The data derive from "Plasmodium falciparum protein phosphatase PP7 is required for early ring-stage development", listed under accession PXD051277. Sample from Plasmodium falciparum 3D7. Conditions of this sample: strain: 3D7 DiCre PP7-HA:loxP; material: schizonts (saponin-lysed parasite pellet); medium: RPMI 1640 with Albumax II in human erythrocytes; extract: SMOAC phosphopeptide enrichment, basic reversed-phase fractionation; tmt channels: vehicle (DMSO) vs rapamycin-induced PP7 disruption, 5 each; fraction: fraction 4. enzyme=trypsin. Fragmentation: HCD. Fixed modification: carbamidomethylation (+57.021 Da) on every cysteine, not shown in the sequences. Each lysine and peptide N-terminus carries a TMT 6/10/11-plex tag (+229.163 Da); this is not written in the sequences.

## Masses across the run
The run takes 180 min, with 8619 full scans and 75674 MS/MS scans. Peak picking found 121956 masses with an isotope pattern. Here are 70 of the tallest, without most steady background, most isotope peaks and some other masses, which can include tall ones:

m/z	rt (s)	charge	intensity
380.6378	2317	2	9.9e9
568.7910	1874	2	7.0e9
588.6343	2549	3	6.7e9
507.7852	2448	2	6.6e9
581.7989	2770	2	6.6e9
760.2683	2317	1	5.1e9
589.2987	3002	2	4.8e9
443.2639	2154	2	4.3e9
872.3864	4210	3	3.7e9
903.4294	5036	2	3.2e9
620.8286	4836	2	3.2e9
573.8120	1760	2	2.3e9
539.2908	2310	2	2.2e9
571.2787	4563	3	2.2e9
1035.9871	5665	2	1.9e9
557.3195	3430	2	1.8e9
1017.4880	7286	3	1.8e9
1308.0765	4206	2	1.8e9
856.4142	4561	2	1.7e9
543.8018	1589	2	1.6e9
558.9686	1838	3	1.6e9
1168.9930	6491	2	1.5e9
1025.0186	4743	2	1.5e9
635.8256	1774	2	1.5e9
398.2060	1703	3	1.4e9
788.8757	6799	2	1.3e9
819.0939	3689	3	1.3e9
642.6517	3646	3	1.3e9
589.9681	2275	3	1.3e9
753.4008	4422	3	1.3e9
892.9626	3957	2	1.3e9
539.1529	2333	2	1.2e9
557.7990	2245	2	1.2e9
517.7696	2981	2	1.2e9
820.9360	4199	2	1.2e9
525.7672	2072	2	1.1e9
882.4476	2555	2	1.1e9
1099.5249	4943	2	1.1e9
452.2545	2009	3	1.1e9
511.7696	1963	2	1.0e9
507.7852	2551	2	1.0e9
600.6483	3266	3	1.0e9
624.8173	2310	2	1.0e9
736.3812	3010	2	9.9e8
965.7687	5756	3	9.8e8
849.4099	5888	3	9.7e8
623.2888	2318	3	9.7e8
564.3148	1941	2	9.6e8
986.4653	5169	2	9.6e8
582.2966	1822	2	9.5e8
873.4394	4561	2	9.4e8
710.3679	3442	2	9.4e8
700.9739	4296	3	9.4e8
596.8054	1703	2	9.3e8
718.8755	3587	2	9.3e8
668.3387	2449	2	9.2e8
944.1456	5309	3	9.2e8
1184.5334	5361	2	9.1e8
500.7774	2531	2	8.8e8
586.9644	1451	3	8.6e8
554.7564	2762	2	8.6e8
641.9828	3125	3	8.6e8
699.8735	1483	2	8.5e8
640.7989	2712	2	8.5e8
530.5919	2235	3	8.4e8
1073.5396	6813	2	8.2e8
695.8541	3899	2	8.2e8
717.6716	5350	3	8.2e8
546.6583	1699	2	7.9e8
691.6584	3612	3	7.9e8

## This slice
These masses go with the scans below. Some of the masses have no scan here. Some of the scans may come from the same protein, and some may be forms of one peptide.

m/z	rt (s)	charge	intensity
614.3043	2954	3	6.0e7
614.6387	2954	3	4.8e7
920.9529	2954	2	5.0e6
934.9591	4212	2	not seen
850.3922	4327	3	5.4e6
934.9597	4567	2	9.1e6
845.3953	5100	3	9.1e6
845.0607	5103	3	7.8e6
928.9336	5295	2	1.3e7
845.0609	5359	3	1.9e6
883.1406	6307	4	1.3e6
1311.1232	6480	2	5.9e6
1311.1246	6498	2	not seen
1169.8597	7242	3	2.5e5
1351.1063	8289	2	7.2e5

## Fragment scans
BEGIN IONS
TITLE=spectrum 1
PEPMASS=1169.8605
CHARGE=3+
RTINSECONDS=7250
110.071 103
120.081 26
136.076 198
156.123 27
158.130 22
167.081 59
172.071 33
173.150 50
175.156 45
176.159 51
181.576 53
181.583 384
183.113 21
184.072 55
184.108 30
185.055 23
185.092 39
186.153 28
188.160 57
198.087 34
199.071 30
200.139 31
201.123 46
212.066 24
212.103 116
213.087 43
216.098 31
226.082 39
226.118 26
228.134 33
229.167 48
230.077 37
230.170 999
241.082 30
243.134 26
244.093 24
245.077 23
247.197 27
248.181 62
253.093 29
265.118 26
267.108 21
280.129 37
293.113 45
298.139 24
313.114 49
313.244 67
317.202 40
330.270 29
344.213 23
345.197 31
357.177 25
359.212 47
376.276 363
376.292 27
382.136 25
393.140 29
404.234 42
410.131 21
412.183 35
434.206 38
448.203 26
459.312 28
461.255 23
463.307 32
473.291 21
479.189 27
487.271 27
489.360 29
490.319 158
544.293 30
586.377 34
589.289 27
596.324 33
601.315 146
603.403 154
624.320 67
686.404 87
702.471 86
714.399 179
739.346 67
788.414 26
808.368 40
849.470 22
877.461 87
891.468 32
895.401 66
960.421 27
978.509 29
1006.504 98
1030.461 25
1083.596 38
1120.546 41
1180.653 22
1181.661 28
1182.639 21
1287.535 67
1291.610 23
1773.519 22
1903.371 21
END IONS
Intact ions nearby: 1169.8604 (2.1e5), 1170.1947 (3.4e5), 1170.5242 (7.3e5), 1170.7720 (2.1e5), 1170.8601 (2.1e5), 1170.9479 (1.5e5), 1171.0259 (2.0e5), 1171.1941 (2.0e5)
Top hit: SSGYDS(ph)SYNDLQSSS(ph)LPNPSSNEVLNK
Est. probability: 0.30
Alternative assignments: SSGYDS(ph)SYNDLQS(ph)SSLPNPSSNEVLNK [0.20]; SSGYDS(ph)SYNDLQSS(ph)SLPNPSSNEVLNK [0.20]; SSGYDS(ph)SYNDLQSSSLPNPSS(ph)NEVLNK [0.10]
These differ only in where the modification sits.
Peak labels (first sequence): tag ion 230.170; y1 376.276; Imm-Y 136.076; y2 490.319; y3 603.403; y4 702.471; b4 624.320; b5 739.346; b10-H3PO4 1287.535; b7-H3PO4 895.401; b2 404.234; b6-H3PO4 808.368; b1 317.202; y3-NH3 586.377; a4 596.324; internal YND 393.140; internal DLQ 357.177; b3 461.255

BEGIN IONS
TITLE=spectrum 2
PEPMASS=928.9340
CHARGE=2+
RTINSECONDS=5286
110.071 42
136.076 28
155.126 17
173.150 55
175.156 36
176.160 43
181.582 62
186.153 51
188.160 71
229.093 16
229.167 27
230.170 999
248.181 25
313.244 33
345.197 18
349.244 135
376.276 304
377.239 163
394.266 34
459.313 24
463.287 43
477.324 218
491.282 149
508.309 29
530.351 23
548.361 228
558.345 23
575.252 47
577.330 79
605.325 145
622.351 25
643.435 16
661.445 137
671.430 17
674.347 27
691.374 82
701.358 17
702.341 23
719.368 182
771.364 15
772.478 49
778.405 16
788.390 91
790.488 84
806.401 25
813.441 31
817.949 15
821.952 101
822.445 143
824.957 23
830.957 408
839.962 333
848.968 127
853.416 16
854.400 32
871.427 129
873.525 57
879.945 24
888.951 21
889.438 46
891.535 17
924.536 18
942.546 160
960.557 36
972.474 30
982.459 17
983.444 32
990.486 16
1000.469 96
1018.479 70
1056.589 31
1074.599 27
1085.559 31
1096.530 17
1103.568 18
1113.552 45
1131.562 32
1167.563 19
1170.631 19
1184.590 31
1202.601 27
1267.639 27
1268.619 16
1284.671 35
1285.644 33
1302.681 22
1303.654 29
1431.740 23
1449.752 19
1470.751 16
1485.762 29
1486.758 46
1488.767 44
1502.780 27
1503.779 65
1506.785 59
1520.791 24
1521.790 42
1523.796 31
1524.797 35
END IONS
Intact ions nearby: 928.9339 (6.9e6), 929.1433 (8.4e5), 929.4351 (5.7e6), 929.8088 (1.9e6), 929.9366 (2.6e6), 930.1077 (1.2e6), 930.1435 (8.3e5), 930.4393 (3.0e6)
Top hit: FNNNS(ph)T(ph)ELATK
Est. probability: 0.85
Alternative assignments: FNNNS(ph)TELAT(ph)K [0.10]
These differ only in where the modification sits.
Peak labels (first sequence): tag ion 230.170; y1 376.276; y3 548.361; y2 477.324; b4 719.368; b1 377.239; b2 491.282; b3 605.325; y4 661.445; a1 349.244; b5-H3PO4 788.390; y5 790.488; a4 691.374; a3 577.330; y6-H3PO4 873.525; y5-H2O 772.478; a2 463.287; prec-H3PO4²⁺ 879.945; y2-H2O 459.313; b4-NH3 702.341; y3-H2O 530.351; b4-H2O 701.358; y9-H3PO4 1268.619; y4-H2O 643.435

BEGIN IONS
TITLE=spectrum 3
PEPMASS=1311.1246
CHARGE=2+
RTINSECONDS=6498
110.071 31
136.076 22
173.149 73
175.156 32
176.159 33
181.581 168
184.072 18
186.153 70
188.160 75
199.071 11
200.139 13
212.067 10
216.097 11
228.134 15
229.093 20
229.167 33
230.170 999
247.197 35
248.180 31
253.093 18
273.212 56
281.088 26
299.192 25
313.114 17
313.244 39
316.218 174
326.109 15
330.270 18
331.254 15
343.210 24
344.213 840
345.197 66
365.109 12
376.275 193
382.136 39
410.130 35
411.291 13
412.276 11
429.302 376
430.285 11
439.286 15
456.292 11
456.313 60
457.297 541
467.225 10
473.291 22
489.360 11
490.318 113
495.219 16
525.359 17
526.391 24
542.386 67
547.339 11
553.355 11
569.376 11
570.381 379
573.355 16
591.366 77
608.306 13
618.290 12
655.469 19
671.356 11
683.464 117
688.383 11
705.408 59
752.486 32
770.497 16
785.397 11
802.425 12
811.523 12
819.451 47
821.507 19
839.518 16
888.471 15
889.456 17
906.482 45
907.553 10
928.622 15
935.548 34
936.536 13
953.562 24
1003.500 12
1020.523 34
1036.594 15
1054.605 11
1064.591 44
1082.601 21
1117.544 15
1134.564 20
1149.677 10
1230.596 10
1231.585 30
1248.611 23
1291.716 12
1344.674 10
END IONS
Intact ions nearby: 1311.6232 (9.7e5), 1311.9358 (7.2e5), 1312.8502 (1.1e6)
Top hit: NILLS(ph)S(ph)NEINNNSNNTNK
Est. probability: 0.99
Alternative assignments: n/a
Peak labels: tag ion 230.170; b1 344.213; b2 457.297; b3 570.381; a2 429.302; y1 376.275; a1 316.218; b4 683.464; y2 490.318; y3 591.366; a3 542.386; y4 705.408; y5 819.451; y6 906.482; y7 1020.523; b5-H3PO4 752.486; y9-NH3 1231.585; internal LS(ph) 281.088; y9 1248.611; y2-NH3 473.291; internal NN 229.093; y8 1134.564; a4 655.469; internal LS(ph)-CO 253.093; y6-NH3 889.456; y3-H2O 573.355; b2-H2O 439.286; y6-H2O 888.471; y8-NH3 1117.544; internal IN 228.134; internal IN-CO 200.139; y7-NH3 1003.500; y5-NH3 802.425; internal NT 216.097; b3-NH3 553.355; y4-NH3 688.383; y9-H2O 1230.596; y10-NH3 1344.674

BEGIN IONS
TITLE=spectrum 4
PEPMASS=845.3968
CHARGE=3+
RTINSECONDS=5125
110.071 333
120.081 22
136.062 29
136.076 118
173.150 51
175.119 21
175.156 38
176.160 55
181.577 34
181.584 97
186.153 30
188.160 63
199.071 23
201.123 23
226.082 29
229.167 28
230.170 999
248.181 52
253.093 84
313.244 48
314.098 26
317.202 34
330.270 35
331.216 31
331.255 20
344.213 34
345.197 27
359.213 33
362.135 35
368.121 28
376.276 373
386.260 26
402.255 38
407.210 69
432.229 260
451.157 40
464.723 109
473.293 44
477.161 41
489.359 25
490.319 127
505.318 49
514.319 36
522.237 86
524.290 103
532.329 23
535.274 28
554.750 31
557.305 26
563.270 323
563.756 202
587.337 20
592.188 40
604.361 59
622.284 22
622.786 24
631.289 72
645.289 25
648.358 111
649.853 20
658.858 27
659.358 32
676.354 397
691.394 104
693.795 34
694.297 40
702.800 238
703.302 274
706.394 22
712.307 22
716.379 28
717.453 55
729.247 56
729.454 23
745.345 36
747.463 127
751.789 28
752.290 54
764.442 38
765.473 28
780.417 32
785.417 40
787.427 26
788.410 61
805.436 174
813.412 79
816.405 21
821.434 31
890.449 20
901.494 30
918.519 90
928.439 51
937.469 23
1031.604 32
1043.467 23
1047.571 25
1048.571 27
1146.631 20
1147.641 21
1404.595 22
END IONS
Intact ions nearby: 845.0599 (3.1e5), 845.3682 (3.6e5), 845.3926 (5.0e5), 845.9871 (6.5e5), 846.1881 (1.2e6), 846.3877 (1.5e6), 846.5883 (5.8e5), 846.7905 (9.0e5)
Top hit: SDMIHDDT(ph)YDIINSNNK selected as M+1
Est. probability: 0.99
Alternative assignments: n/a
Peak labels: tag ion 230.170; b4 676.354; y1 376.276; Imm-H 110.071; b3 563.270; b10-H3PO4²⁺ M+1 703.302; b2 432.229; b10-H3PO4²⁺ 702.800; b8-H3PO4²⁺ 563.756; y5 805.436; y2 490.319; Imm-Y 136.076; a4 648.358; b6²⁺ 464.723; y4 691.394; y6 918.519; b7²⁺ 522.237; internal HD 253.093; b5 813.412; b5²⁺ 407.210; y5-NH3 788.410; y3 604.361; b10²⁺ M+1 752.290; b6 928.439; y2-NH3 473.293; a5 785.417; b1 317.202; y7 1031.604; y6-NH3 901.494; b10²⁺ 751.789; a3 535.274; internal HDD 368.121; y5-H2O 787.427; b9-H3PO4²⁺ 645.289; b7 1043.467; b10-H3PO4 1404.595; y8 M+1 1147.641; y8 1146.631; y3-NH3 587.337

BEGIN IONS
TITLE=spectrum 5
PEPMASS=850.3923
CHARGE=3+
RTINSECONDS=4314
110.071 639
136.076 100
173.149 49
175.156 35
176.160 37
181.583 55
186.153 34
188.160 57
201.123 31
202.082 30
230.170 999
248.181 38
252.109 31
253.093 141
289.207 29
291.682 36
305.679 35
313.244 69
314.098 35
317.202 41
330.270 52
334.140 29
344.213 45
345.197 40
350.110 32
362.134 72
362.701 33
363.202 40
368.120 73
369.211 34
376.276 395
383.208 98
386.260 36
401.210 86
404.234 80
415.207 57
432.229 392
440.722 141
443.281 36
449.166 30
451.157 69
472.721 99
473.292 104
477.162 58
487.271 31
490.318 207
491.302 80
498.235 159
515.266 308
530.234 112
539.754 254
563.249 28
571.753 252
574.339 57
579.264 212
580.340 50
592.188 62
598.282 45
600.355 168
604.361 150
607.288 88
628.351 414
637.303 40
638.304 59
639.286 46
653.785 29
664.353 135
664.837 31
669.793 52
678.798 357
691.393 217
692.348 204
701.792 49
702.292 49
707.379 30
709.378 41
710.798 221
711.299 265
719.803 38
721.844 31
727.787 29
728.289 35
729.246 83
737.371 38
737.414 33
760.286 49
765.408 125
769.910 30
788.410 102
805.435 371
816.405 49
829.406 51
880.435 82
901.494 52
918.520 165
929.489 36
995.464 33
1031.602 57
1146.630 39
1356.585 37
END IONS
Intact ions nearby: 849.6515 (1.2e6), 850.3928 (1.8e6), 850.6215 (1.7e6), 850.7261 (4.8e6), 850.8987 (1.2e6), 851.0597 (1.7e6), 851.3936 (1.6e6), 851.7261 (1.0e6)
Top hit: SDM(ox)IHDDT(ph)YDIINSNNK
Est. probability: 0.99
Alternative assignments: n/a
Peak labels: tag ion 230.170; Imm-H 110.071; b4-CH4SO 628.351; y1 376.276; b2 432.229; y5 805.435; b3-CH4SO 515.266; b10-H3PO4²⁺ M+1 711.299; b8-H3PO4²⁺ 571.753; b10-H3PO4²⁺ 710.798; y4 691.393; b3 579.264; y2 490.318; b4 692.348; y6 918.520; y3 604.361; internal HD 253.093; a4 664.353; b5-CH4SO 765.408; b7²⁺ 530.234; y2-NH3 473.292; y5-NH3 788.410; Imm-Y 136.076; b6²⁺ 472.721; b6-CH4SO 880.435; a2 404.234; internal HDD 368.120; b5²⁺ 415.207; y7 1031.602; y6-NH3 901.494; b5 829.406; b1 317.202; y8 1146.630; b7-CH4SO 995.464; internal NS 202.082; a1 289.207

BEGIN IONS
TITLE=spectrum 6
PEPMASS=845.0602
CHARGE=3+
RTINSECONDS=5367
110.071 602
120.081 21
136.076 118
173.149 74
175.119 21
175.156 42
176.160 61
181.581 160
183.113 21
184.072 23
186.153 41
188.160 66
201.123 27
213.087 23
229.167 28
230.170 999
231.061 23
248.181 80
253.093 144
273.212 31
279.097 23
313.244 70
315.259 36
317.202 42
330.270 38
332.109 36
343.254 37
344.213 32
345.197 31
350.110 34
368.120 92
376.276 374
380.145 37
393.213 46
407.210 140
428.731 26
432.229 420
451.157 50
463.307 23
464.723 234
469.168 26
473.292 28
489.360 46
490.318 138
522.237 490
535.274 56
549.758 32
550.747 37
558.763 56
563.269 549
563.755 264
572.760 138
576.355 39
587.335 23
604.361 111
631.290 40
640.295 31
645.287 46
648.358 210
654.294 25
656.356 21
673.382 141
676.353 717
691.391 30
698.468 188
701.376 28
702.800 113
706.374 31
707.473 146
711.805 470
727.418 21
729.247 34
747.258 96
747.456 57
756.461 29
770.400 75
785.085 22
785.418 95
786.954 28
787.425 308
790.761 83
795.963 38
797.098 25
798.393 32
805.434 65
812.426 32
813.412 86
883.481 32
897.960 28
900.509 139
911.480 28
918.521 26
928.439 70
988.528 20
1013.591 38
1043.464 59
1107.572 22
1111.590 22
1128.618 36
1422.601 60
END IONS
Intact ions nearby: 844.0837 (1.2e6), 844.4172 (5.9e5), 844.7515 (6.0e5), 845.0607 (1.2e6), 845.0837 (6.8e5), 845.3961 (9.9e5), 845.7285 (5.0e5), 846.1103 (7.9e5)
Relative to scan 5, this peptide measures about 16.00 Da lighter. The peaks in common include scan 5's b1, b2, y1, y2 and y3. Shifted by that mass, divided by the ion's charge: scan 5's b3 to 563.269, b4 to 676.353, b5 to 813.412, b5²⁺ to 407.210, b6²⁺ to 464.723.
Top hit: SDMIHDDTYDIINS(ph)NNK
Est. probability: 0.99
Alternative assignments: n/a
Peak labels: tag ion 230.170; b4 676.353; Imm-H 110.071; b3 563.269; b7²⁺ 522.237; b10²⁺ 711.805; b2 432.229; y1 376.276; y5-H3PO4 787.425; b8-H2O²⁺ 563.755; b6²⁺ 464.723; a4 648.358; internal HD 253.093; y4-H3PO4 673.382; b5²⁺ 407.210; y6-H3PO4 900.509; y2 490.318; b8²⁺ 572.760; Imm-Y 136.076; b10-H2O²⁺ 702.800; y3 604.361; a5 785.418; internal HDD 368.120; b5 813.412; b6 928.439; b10 1422.601; b7 1043.464; a3 535.274; b9-H2O²⁺ 645.287; b1 317.202; y7-H3PO4 1013.591; internal DTY 380.145; y8-H3PO4 1128.618; internal DDT 332.109; y2-NH3 473.292; internal HDDT 469.168; b9²⁺ 654.294; internal YD 279.097; internal DD 231.061; y3-NH3 587.335

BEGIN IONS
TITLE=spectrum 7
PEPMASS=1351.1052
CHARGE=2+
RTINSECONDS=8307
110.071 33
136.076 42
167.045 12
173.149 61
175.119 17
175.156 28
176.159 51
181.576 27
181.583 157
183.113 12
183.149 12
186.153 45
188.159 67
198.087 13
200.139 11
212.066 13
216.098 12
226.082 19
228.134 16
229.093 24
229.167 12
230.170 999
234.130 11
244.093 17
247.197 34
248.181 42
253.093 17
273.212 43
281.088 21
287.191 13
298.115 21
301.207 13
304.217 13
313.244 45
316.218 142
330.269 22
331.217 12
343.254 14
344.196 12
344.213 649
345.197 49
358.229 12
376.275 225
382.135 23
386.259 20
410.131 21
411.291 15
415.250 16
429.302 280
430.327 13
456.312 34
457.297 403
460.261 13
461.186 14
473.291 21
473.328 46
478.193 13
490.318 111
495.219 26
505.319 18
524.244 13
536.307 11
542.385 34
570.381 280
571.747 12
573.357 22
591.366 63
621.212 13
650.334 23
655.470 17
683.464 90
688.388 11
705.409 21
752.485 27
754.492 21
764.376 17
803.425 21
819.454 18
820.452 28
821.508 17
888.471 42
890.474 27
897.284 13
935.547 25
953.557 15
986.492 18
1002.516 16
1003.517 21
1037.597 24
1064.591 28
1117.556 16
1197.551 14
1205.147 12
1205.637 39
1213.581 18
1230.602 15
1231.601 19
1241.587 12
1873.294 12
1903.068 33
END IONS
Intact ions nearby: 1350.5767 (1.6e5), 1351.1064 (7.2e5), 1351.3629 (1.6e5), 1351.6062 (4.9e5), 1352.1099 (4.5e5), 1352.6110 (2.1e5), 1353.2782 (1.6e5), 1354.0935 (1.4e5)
Relative to scan 3, this peptide measures about 79.96 Da heavier. Recurring here: that scan's b2, b3, b4, y1, y2, y3, y4 and y5.
Top hit: NILLS(ph)S(ph)NEINNNS(ph)NNTNK
Est. probability: 0.80
Alternative assignments: n/a
Peak labels: tag ion 230.170; b1 344.213; b2 457.297; a2 429.302; b3 570.381; y1 376.275; a1 316.218; y2 490.318; b4 683.464; y3 591.366; y6-H3PO4 888.471; a3 542.385; b5-H3PO4 752.485; internal NN 229.093; y3-H2O 573.357; y4 705.409; y2-NH3 473.291; internal LS(ph) 281.088; y9-H3PO4 M+1 1231.601; internal NE-H2O 226.082; y5 819.454; a4 655.470; internal LS(ph)-CO 253.093; internal NE 244.093; y7-H3PO4 1002.516; internal IN 228.134; y9-H3PO4 1230.602; internal NT-H2O 198.087; internal NT 216.098; internal IN-CO 200.139; y4-NH3 688.388

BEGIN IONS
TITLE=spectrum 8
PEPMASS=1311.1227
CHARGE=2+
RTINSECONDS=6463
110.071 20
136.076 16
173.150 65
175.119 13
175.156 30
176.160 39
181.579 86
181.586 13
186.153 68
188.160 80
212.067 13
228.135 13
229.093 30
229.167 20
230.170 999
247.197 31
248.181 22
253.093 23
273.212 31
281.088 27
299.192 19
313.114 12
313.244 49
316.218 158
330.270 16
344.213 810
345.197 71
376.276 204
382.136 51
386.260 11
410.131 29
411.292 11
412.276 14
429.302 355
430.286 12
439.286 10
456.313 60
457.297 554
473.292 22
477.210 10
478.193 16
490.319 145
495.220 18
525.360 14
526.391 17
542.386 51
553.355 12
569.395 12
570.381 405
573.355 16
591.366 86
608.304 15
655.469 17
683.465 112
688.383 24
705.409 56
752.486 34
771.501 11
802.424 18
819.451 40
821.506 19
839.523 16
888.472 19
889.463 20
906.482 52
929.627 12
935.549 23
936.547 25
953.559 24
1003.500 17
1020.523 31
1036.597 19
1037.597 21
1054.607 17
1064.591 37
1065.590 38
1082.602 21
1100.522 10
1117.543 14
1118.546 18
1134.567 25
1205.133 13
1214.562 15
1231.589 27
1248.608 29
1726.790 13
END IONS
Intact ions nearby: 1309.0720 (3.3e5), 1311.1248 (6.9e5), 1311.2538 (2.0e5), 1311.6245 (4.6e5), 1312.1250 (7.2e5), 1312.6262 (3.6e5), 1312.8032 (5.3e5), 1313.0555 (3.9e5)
Same precursor as scan 3. Shared peaks include that scan's y2, y3, y4, y5, y6, y7, y8 and y9.
Top hit: NILLS(ph)S(ph)NEINNNSNNTNK
Est. probability: 0.99
Alternative assignments: n/a
Peak labels: tag ion 230.170; b1 344.213; b2 457.297; b3 570.381; a2 429.302; y1 376.276; a1 316.218; y2 490.319; b4 683.465; y3 591.366; y4 705.409; y6 906.482; a3 542.386; y5 819.451; b5-H3PO4 752.486; y7 1020.523; internal NN 229.093; y9 1248.608; internal LS(ph) 281.088; y9-NH3 1231.589; y8 1134.567; y4-NH3 688.383; internal LS(ph)-CO 253.093; y2-NH3 473.292; y6-NH3 889.463; y6-H2O 888.472; y5-NH3 802.424; y8-NH3 M+1 1118.546; y7-NH3 1003.500; a4 655.469; y3-H2O 573.355; y8-NH3 1117.543; internal IN 228.135; b3-NH3 553.355; b2-H2O 439.286

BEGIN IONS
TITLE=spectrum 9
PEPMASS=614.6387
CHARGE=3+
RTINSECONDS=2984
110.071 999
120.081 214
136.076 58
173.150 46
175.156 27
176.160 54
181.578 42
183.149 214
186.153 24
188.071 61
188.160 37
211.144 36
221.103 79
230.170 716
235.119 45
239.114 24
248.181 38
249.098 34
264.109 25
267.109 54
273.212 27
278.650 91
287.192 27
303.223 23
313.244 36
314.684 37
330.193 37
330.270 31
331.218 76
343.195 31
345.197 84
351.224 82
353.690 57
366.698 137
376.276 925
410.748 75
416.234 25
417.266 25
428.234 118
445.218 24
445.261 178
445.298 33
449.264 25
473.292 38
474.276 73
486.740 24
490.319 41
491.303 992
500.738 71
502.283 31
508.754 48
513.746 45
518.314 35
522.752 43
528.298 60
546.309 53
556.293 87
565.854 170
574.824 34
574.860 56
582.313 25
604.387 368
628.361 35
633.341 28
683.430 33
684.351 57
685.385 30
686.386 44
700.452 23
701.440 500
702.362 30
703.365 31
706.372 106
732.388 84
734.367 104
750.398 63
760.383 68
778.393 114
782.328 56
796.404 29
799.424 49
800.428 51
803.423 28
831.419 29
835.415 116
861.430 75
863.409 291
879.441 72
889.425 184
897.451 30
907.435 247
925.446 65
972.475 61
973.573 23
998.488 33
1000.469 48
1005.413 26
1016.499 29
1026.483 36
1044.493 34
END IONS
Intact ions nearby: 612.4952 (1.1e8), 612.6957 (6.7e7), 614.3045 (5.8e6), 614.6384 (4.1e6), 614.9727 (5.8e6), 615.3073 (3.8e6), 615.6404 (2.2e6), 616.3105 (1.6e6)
Top hit: DT(ph)QQFINGHDK selected as M+1
Est. probability: 0.99
Alternative assignments: n/a
Peak labels: Imm-H 110.071; y2 491.303; y1 376.276; tag ion 230.170; Imm-F 120.081; b2-H3PO4 428.234; b3-H3PO4 556.293; b1 345.197; y2-NH3 474.276; b4-H3PO4 684.351; b4 782.328; y5 M+1 800.428; y5 799.424; y4 M+1 686.386; y2-H2O 473.292; y3²⁺ 314.684; y3 628.361; y4²⁺ 343.195; y4 685.385; b5-H3PO4 831.419

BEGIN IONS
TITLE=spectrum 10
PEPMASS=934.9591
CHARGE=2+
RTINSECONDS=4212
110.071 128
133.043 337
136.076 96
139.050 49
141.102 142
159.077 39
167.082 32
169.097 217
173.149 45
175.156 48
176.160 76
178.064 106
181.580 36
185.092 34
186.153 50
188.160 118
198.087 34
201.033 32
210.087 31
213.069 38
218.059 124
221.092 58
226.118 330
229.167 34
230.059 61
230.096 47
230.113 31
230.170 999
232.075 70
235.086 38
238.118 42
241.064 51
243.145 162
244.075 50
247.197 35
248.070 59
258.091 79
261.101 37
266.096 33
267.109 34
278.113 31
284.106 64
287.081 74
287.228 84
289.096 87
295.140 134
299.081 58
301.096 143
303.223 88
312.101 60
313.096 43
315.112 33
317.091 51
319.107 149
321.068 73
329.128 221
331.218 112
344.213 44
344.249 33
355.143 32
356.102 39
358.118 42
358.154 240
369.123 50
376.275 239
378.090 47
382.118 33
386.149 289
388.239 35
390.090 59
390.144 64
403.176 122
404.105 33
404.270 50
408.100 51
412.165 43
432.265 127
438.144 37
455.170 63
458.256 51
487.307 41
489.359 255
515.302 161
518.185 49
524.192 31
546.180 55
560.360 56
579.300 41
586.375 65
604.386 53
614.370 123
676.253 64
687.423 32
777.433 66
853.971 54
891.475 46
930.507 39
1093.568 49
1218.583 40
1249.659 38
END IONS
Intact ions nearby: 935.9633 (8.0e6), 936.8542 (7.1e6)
Top hit: TTM(ox)VYNET(ph)DLK
Est. probability: 0.90
Alternative assignments: n/a
Peak labels: tag ion 230.170; y2 489.359; y1 376.275; b3-CH4SO 515.302; b2 432.265; b4-CH4SO 614.370; b1 331.218; Imm-Y 136.076; a1 303.223; b5-CH4SO 777.433; y3-H2O 586.375; y3 604.386; a2 404.270; y7-H3PO4 1093.568; b6-CH4SO 891.475; b3 579.300; y6-H3PO4 930.507; y4-H3PO4 687.423

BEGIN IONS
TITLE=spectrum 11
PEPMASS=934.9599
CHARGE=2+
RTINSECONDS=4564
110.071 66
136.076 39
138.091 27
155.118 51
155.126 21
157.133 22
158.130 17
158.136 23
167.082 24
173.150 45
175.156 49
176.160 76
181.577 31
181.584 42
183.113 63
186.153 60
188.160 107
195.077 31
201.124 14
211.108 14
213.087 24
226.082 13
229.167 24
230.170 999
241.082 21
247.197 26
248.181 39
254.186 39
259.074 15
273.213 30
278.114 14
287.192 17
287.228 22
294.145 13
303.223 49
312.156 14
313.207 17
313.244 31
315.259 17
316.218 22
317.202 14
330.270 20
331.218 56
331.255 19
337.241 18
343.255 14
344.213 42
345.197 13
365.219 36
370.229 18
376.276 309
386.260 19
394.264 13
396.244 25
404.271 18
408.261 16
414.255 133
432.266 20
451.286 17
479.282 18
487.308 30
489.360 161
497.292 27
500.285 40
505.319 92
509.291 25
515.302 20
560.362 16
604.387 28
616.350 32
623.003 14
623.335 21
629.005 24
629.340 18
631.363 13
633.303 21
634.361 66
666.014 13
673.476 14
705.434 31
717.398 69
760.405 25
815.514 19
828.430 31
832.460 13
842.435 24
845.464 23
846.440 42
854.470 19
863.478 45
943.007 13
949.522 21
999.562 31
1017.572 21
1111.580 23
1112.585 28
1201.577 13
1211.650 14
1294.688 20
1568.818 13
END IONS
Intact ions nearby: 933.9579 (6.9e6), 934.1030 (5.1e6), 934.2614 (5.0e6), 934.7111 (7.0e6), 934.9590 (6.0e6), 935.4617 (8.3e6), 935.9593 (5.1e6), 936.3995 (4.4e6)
Same precursor as scan 10, but 6 min later. A modification may sit on another residue here, which would move the fragments between the two sites. Shared peaks include that scan's b1, b2, y1, y2 and y3.
Top hit: TTM(ox)VY(ph)NETDLK
Est. probability: 0.80
Alternative assignments: TT(ph)M(ox)VYNETDLK [0.15]
These differ only in where the modification sits.
Peak labels (first sequence): tag ion 230.170; y1 376.276; y2 489.360; b2-H2O 414.255; b1 331.218; a1 303.223; Imm-Y 136.076; y4 705.434; y3 604.387; b3-CH4SO 515.302; b2 432.266; a2 404.271

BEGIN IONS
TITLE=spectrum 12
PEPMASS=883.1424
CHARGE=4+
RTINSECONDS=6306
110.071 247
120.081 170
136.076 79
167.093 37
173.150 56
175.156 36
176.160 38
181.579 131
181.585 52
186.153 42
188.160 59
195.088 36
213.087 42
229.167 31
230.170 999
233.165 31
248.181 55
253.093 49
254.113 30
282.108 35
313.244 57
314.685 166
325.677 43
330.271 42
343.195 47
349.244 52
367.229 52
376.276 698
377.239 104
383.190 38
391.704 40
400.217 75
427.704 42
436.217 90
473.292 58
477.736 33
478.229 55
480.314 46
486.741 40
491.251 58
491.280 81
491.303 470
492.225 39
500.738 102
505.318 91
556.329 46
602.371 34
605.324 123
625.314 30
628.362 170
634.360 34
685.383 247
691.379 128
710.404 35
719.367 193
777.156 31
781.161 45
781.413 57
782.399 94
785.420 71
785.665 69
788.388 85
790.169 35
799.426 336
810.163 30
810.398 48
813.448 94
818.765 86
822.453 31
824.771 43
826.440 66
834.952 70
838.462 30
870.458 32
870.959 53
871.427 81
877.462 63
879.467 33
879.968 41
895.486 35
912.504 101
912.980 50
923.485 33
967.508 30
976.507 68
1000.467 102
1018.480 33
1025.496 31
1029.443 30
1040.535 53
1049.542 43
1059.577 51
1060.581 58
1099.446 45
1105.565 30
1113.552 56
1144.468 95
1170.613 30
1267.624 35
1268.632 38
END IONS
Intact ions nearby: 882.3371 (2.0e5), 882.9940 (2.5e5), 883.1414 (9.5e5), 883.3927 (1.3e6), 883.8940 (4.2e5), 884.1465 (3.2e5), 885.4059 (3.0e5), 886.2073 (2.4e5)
Relative to scan 2, this peptide measures about 1672.69 Da heavier. Recurring here: that scan's b1, b2, b3, b4 and y1.
Top hit: FNNNS(ph)T(ph)ELAT(ph)KDT(ph)QQFINGHDK
Est. probability: 0.70
Alternative assignments: n/a
Peak labels: tag ion 230.170; y1 376.276; y2 491.303; y5 799.426; Imm-H 110.071; y4 685.383; b4 719.367; y3 628.362; Imm-F 120.081; y3²⁺ 314.685; b3 605.324; b1 377.239; y6 912.504; y5-NH3 782.399; b5-H3PO4 788.388; b2 491.280; y5²⁺ 400.217; y2-H2O 473.292; y7 M+1 1060.581; y5-H2O 781.413; a1 349.244; y7 1059.577; internal HD 253.093; y4²⁺ 343.195; y5-NH3²⁺ 391.704; internal GH-CO 167.093; internal GH 195.088; y6-NH3 895.486; y8-NH3 1170.613

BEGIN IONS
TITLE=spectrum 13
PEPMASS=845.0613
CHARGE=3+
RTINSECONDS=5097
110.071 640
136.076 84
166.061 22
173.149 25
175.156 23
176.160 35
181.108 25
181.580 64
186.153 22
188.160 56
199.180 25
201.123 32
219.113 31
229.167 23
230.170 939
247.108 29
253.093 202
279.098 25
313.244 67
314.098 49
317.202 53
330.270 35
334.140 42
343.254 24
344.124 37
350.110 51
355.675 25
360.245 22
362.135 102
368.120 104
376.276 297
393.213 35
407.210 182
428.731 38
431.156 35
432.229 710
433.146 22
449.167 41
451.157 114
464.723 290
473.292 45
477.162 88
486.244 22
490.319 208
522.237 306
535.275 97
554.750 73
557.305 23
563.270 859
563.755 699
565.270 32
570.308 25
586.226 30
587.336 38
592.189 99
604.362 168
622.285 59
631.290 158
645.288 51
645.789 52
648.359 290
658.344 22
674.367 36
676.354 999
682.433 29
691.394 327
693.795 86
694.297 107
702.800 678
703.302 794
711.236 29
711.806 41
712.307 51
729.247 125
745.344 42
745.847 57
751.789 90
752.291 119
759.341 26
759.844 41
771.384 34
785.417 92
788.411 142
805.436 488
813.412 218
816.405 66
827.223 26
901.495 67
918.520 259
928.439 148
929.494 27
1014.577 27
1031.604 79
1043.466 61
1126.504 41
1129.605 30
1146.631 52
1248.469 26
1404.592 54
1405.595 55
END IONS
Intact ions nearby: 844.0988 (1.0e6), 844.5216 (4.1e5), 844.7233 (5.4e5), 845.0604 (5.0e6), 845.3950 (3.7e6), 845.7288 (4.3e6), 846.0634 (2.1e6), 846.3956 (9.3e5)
Same precursor as scan 6, but 4 min earlier. A modification may sit on another residue here, which would move the fragments between the two sites. Shared peaks include that scan's b5²⁺, b6, b6²⁺, b7, b7²⁺, y1, y2 and y3.
Top hit: SDMIHDDT(ph)YDIINSNNK
Est. probability: 0.99
Alternative assignments: n/a
Peak labels: b4 676.354; tag ion 230.170; b3 563.270; b10-H3PO4²⁺ M+1 703.302; b2 432.229; b8-H3PO4²⁺ 563.755; b10-H3PO4²⁺ 702.800; Imm-H 110.071; y5 805.436; y4 691.394; b7²⁺ 522.237; y1 376.276; b6²⁺ 464.723; a4 648.359; y6 918.520; b5 813.412; y2 490.319; internal HD 253.093; b5²⁺ 407.210; y3 604.362; b6 928.439; y5-NH3 788.411; b10²⁺ M+1 752.291; internal HDD 368.120; a3 535.275; a5 785.417; b10²⁺ 751.789; Imm-Y 136.076; y7 1031.604; y6-NH3 901.495; b7 1043.466; b10-H3PO4 M+1 1405.595; b10-H3PO4 1404.592; b1 317.202; y8 1146.631; b9-H3PO4²⁺ M+1 645.789; b9-H3PO4²⁺ 645.288; y2-NH3 473.292; b11-H3PO4²⁺ M+1 759.844; b8-H3PO4 1126.504; y3-NH3 587.336; y4-NH3 674.367; y8-NH3 1129.605; y7-NH3 1014.577; b11-H3PO4²⁺ 759.341; internal YD 279.098; b4-H2O 658.344

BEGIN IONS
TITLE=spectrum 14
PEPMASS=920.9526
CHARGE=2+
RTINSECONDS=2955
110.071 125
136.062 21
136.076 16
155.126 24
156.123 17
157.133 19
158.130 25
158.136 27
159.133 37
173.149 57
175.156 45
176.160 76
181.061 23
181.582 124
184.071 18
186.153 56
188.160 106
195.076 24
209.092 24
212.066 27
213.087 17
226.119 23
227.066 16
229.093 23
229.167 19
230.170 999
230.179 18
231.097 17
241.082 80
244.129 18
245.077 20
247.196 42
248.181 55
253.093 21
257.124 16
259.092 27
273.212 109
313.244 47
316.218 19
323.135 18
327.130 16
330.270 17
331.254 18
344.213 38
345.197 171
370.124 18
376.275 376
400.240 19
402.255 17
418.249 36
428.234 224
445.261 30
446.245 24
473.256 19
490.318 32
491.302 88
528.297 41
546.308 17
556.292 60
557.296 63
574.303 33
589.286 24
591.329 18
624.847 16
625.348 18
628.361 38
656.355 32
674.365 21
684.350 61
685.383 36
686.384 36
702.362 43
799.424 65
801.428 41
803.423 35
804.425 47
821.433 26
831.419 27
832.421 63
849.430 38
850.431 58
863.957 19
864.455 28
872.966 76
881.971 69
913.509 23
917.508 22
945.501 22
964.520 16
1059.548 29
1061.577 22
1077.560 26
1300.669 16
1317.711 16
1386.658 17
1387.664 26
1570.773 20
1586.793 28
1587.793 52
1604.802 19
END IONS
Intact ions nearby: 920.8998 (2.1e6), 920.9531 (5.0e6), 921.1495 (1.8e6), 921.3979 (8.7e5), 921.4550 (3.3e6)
Top hit: DT(ph)QQFINGHDK
Est. probability: 0.99
Alternative assignments: n/a
Peak labels: tag ion 230.170; y1 376.275; b2-H3PO4 428.234; b1 345.197; Imm-H 110.071; y2 491.302; y5 799.424; b4-H3PO4 684.350; b3-H3PO4 556.292; y3 628.361; y4 685.383; b5-H3PO4 831.419

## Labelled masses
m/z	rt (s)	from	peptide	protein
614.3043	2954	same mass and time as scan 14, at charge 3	DT(ph)QQFINGHDK	NCR1
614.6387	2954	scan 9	DT(ph)QQFINGHDK selected as M+1	NCR1
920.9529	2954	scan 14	DT(ph)QQFINGHDK	NCR1
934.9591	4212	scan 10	TTM(ox)VYNET(ph)DLK	NCR1
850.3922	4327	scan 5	SDM(ox)IHDDT(ph)YDIINSNNK	NCR1
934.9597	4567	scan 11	TTM(ox)VY(ph)NETDLK (site uncertain)	NCR1
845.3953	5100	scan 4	SDMIHDDT(ph)YDIINSNNK selected as M+1	NCR1
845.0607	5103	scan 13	SDMIHDDT(ph)YDIINSNNK	NCR1
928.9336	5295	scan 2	FNNNS(ph)T(ph)ELATK (site uncertain)	NCR1
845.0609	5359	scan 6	SDMIHDDTYDIINS(ph)NNK	NCR1
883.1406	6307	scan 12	FNNNS(ph)T(ph)ELAT(ph)KDT(ph)QQFINGHDK (uncertain)	NCR1, if the peptide is right
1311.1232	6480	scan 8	NILLS(ph)S(ph)NEINNNSNNTNK	NCR1
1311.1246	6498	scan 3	NILLS(ph)S(ph)NEINNNSNNTNK	NCR1
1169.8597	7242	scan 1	SSGYDS(ph)SYNDLQSSS(ph)LPNPSSNEVLNK (site uncertain)	NCR1
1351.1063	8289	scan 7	NILLS(ph)S(ph)NEINNNS(ph)NNTNK (uncertain)	NCR1, if the peptide is right

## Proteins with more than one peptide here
- Scans 1, 2, 3, 4, 5, 6, 8, 9, 10, 11, 13 and 14: 6 peptides of Niemann-Pick type C1-related protein (NCR1, Q8I266). These scans cover residues 919-956 and 975-1031 of its 1470 residues. Scans 7 and 12 may belong here too.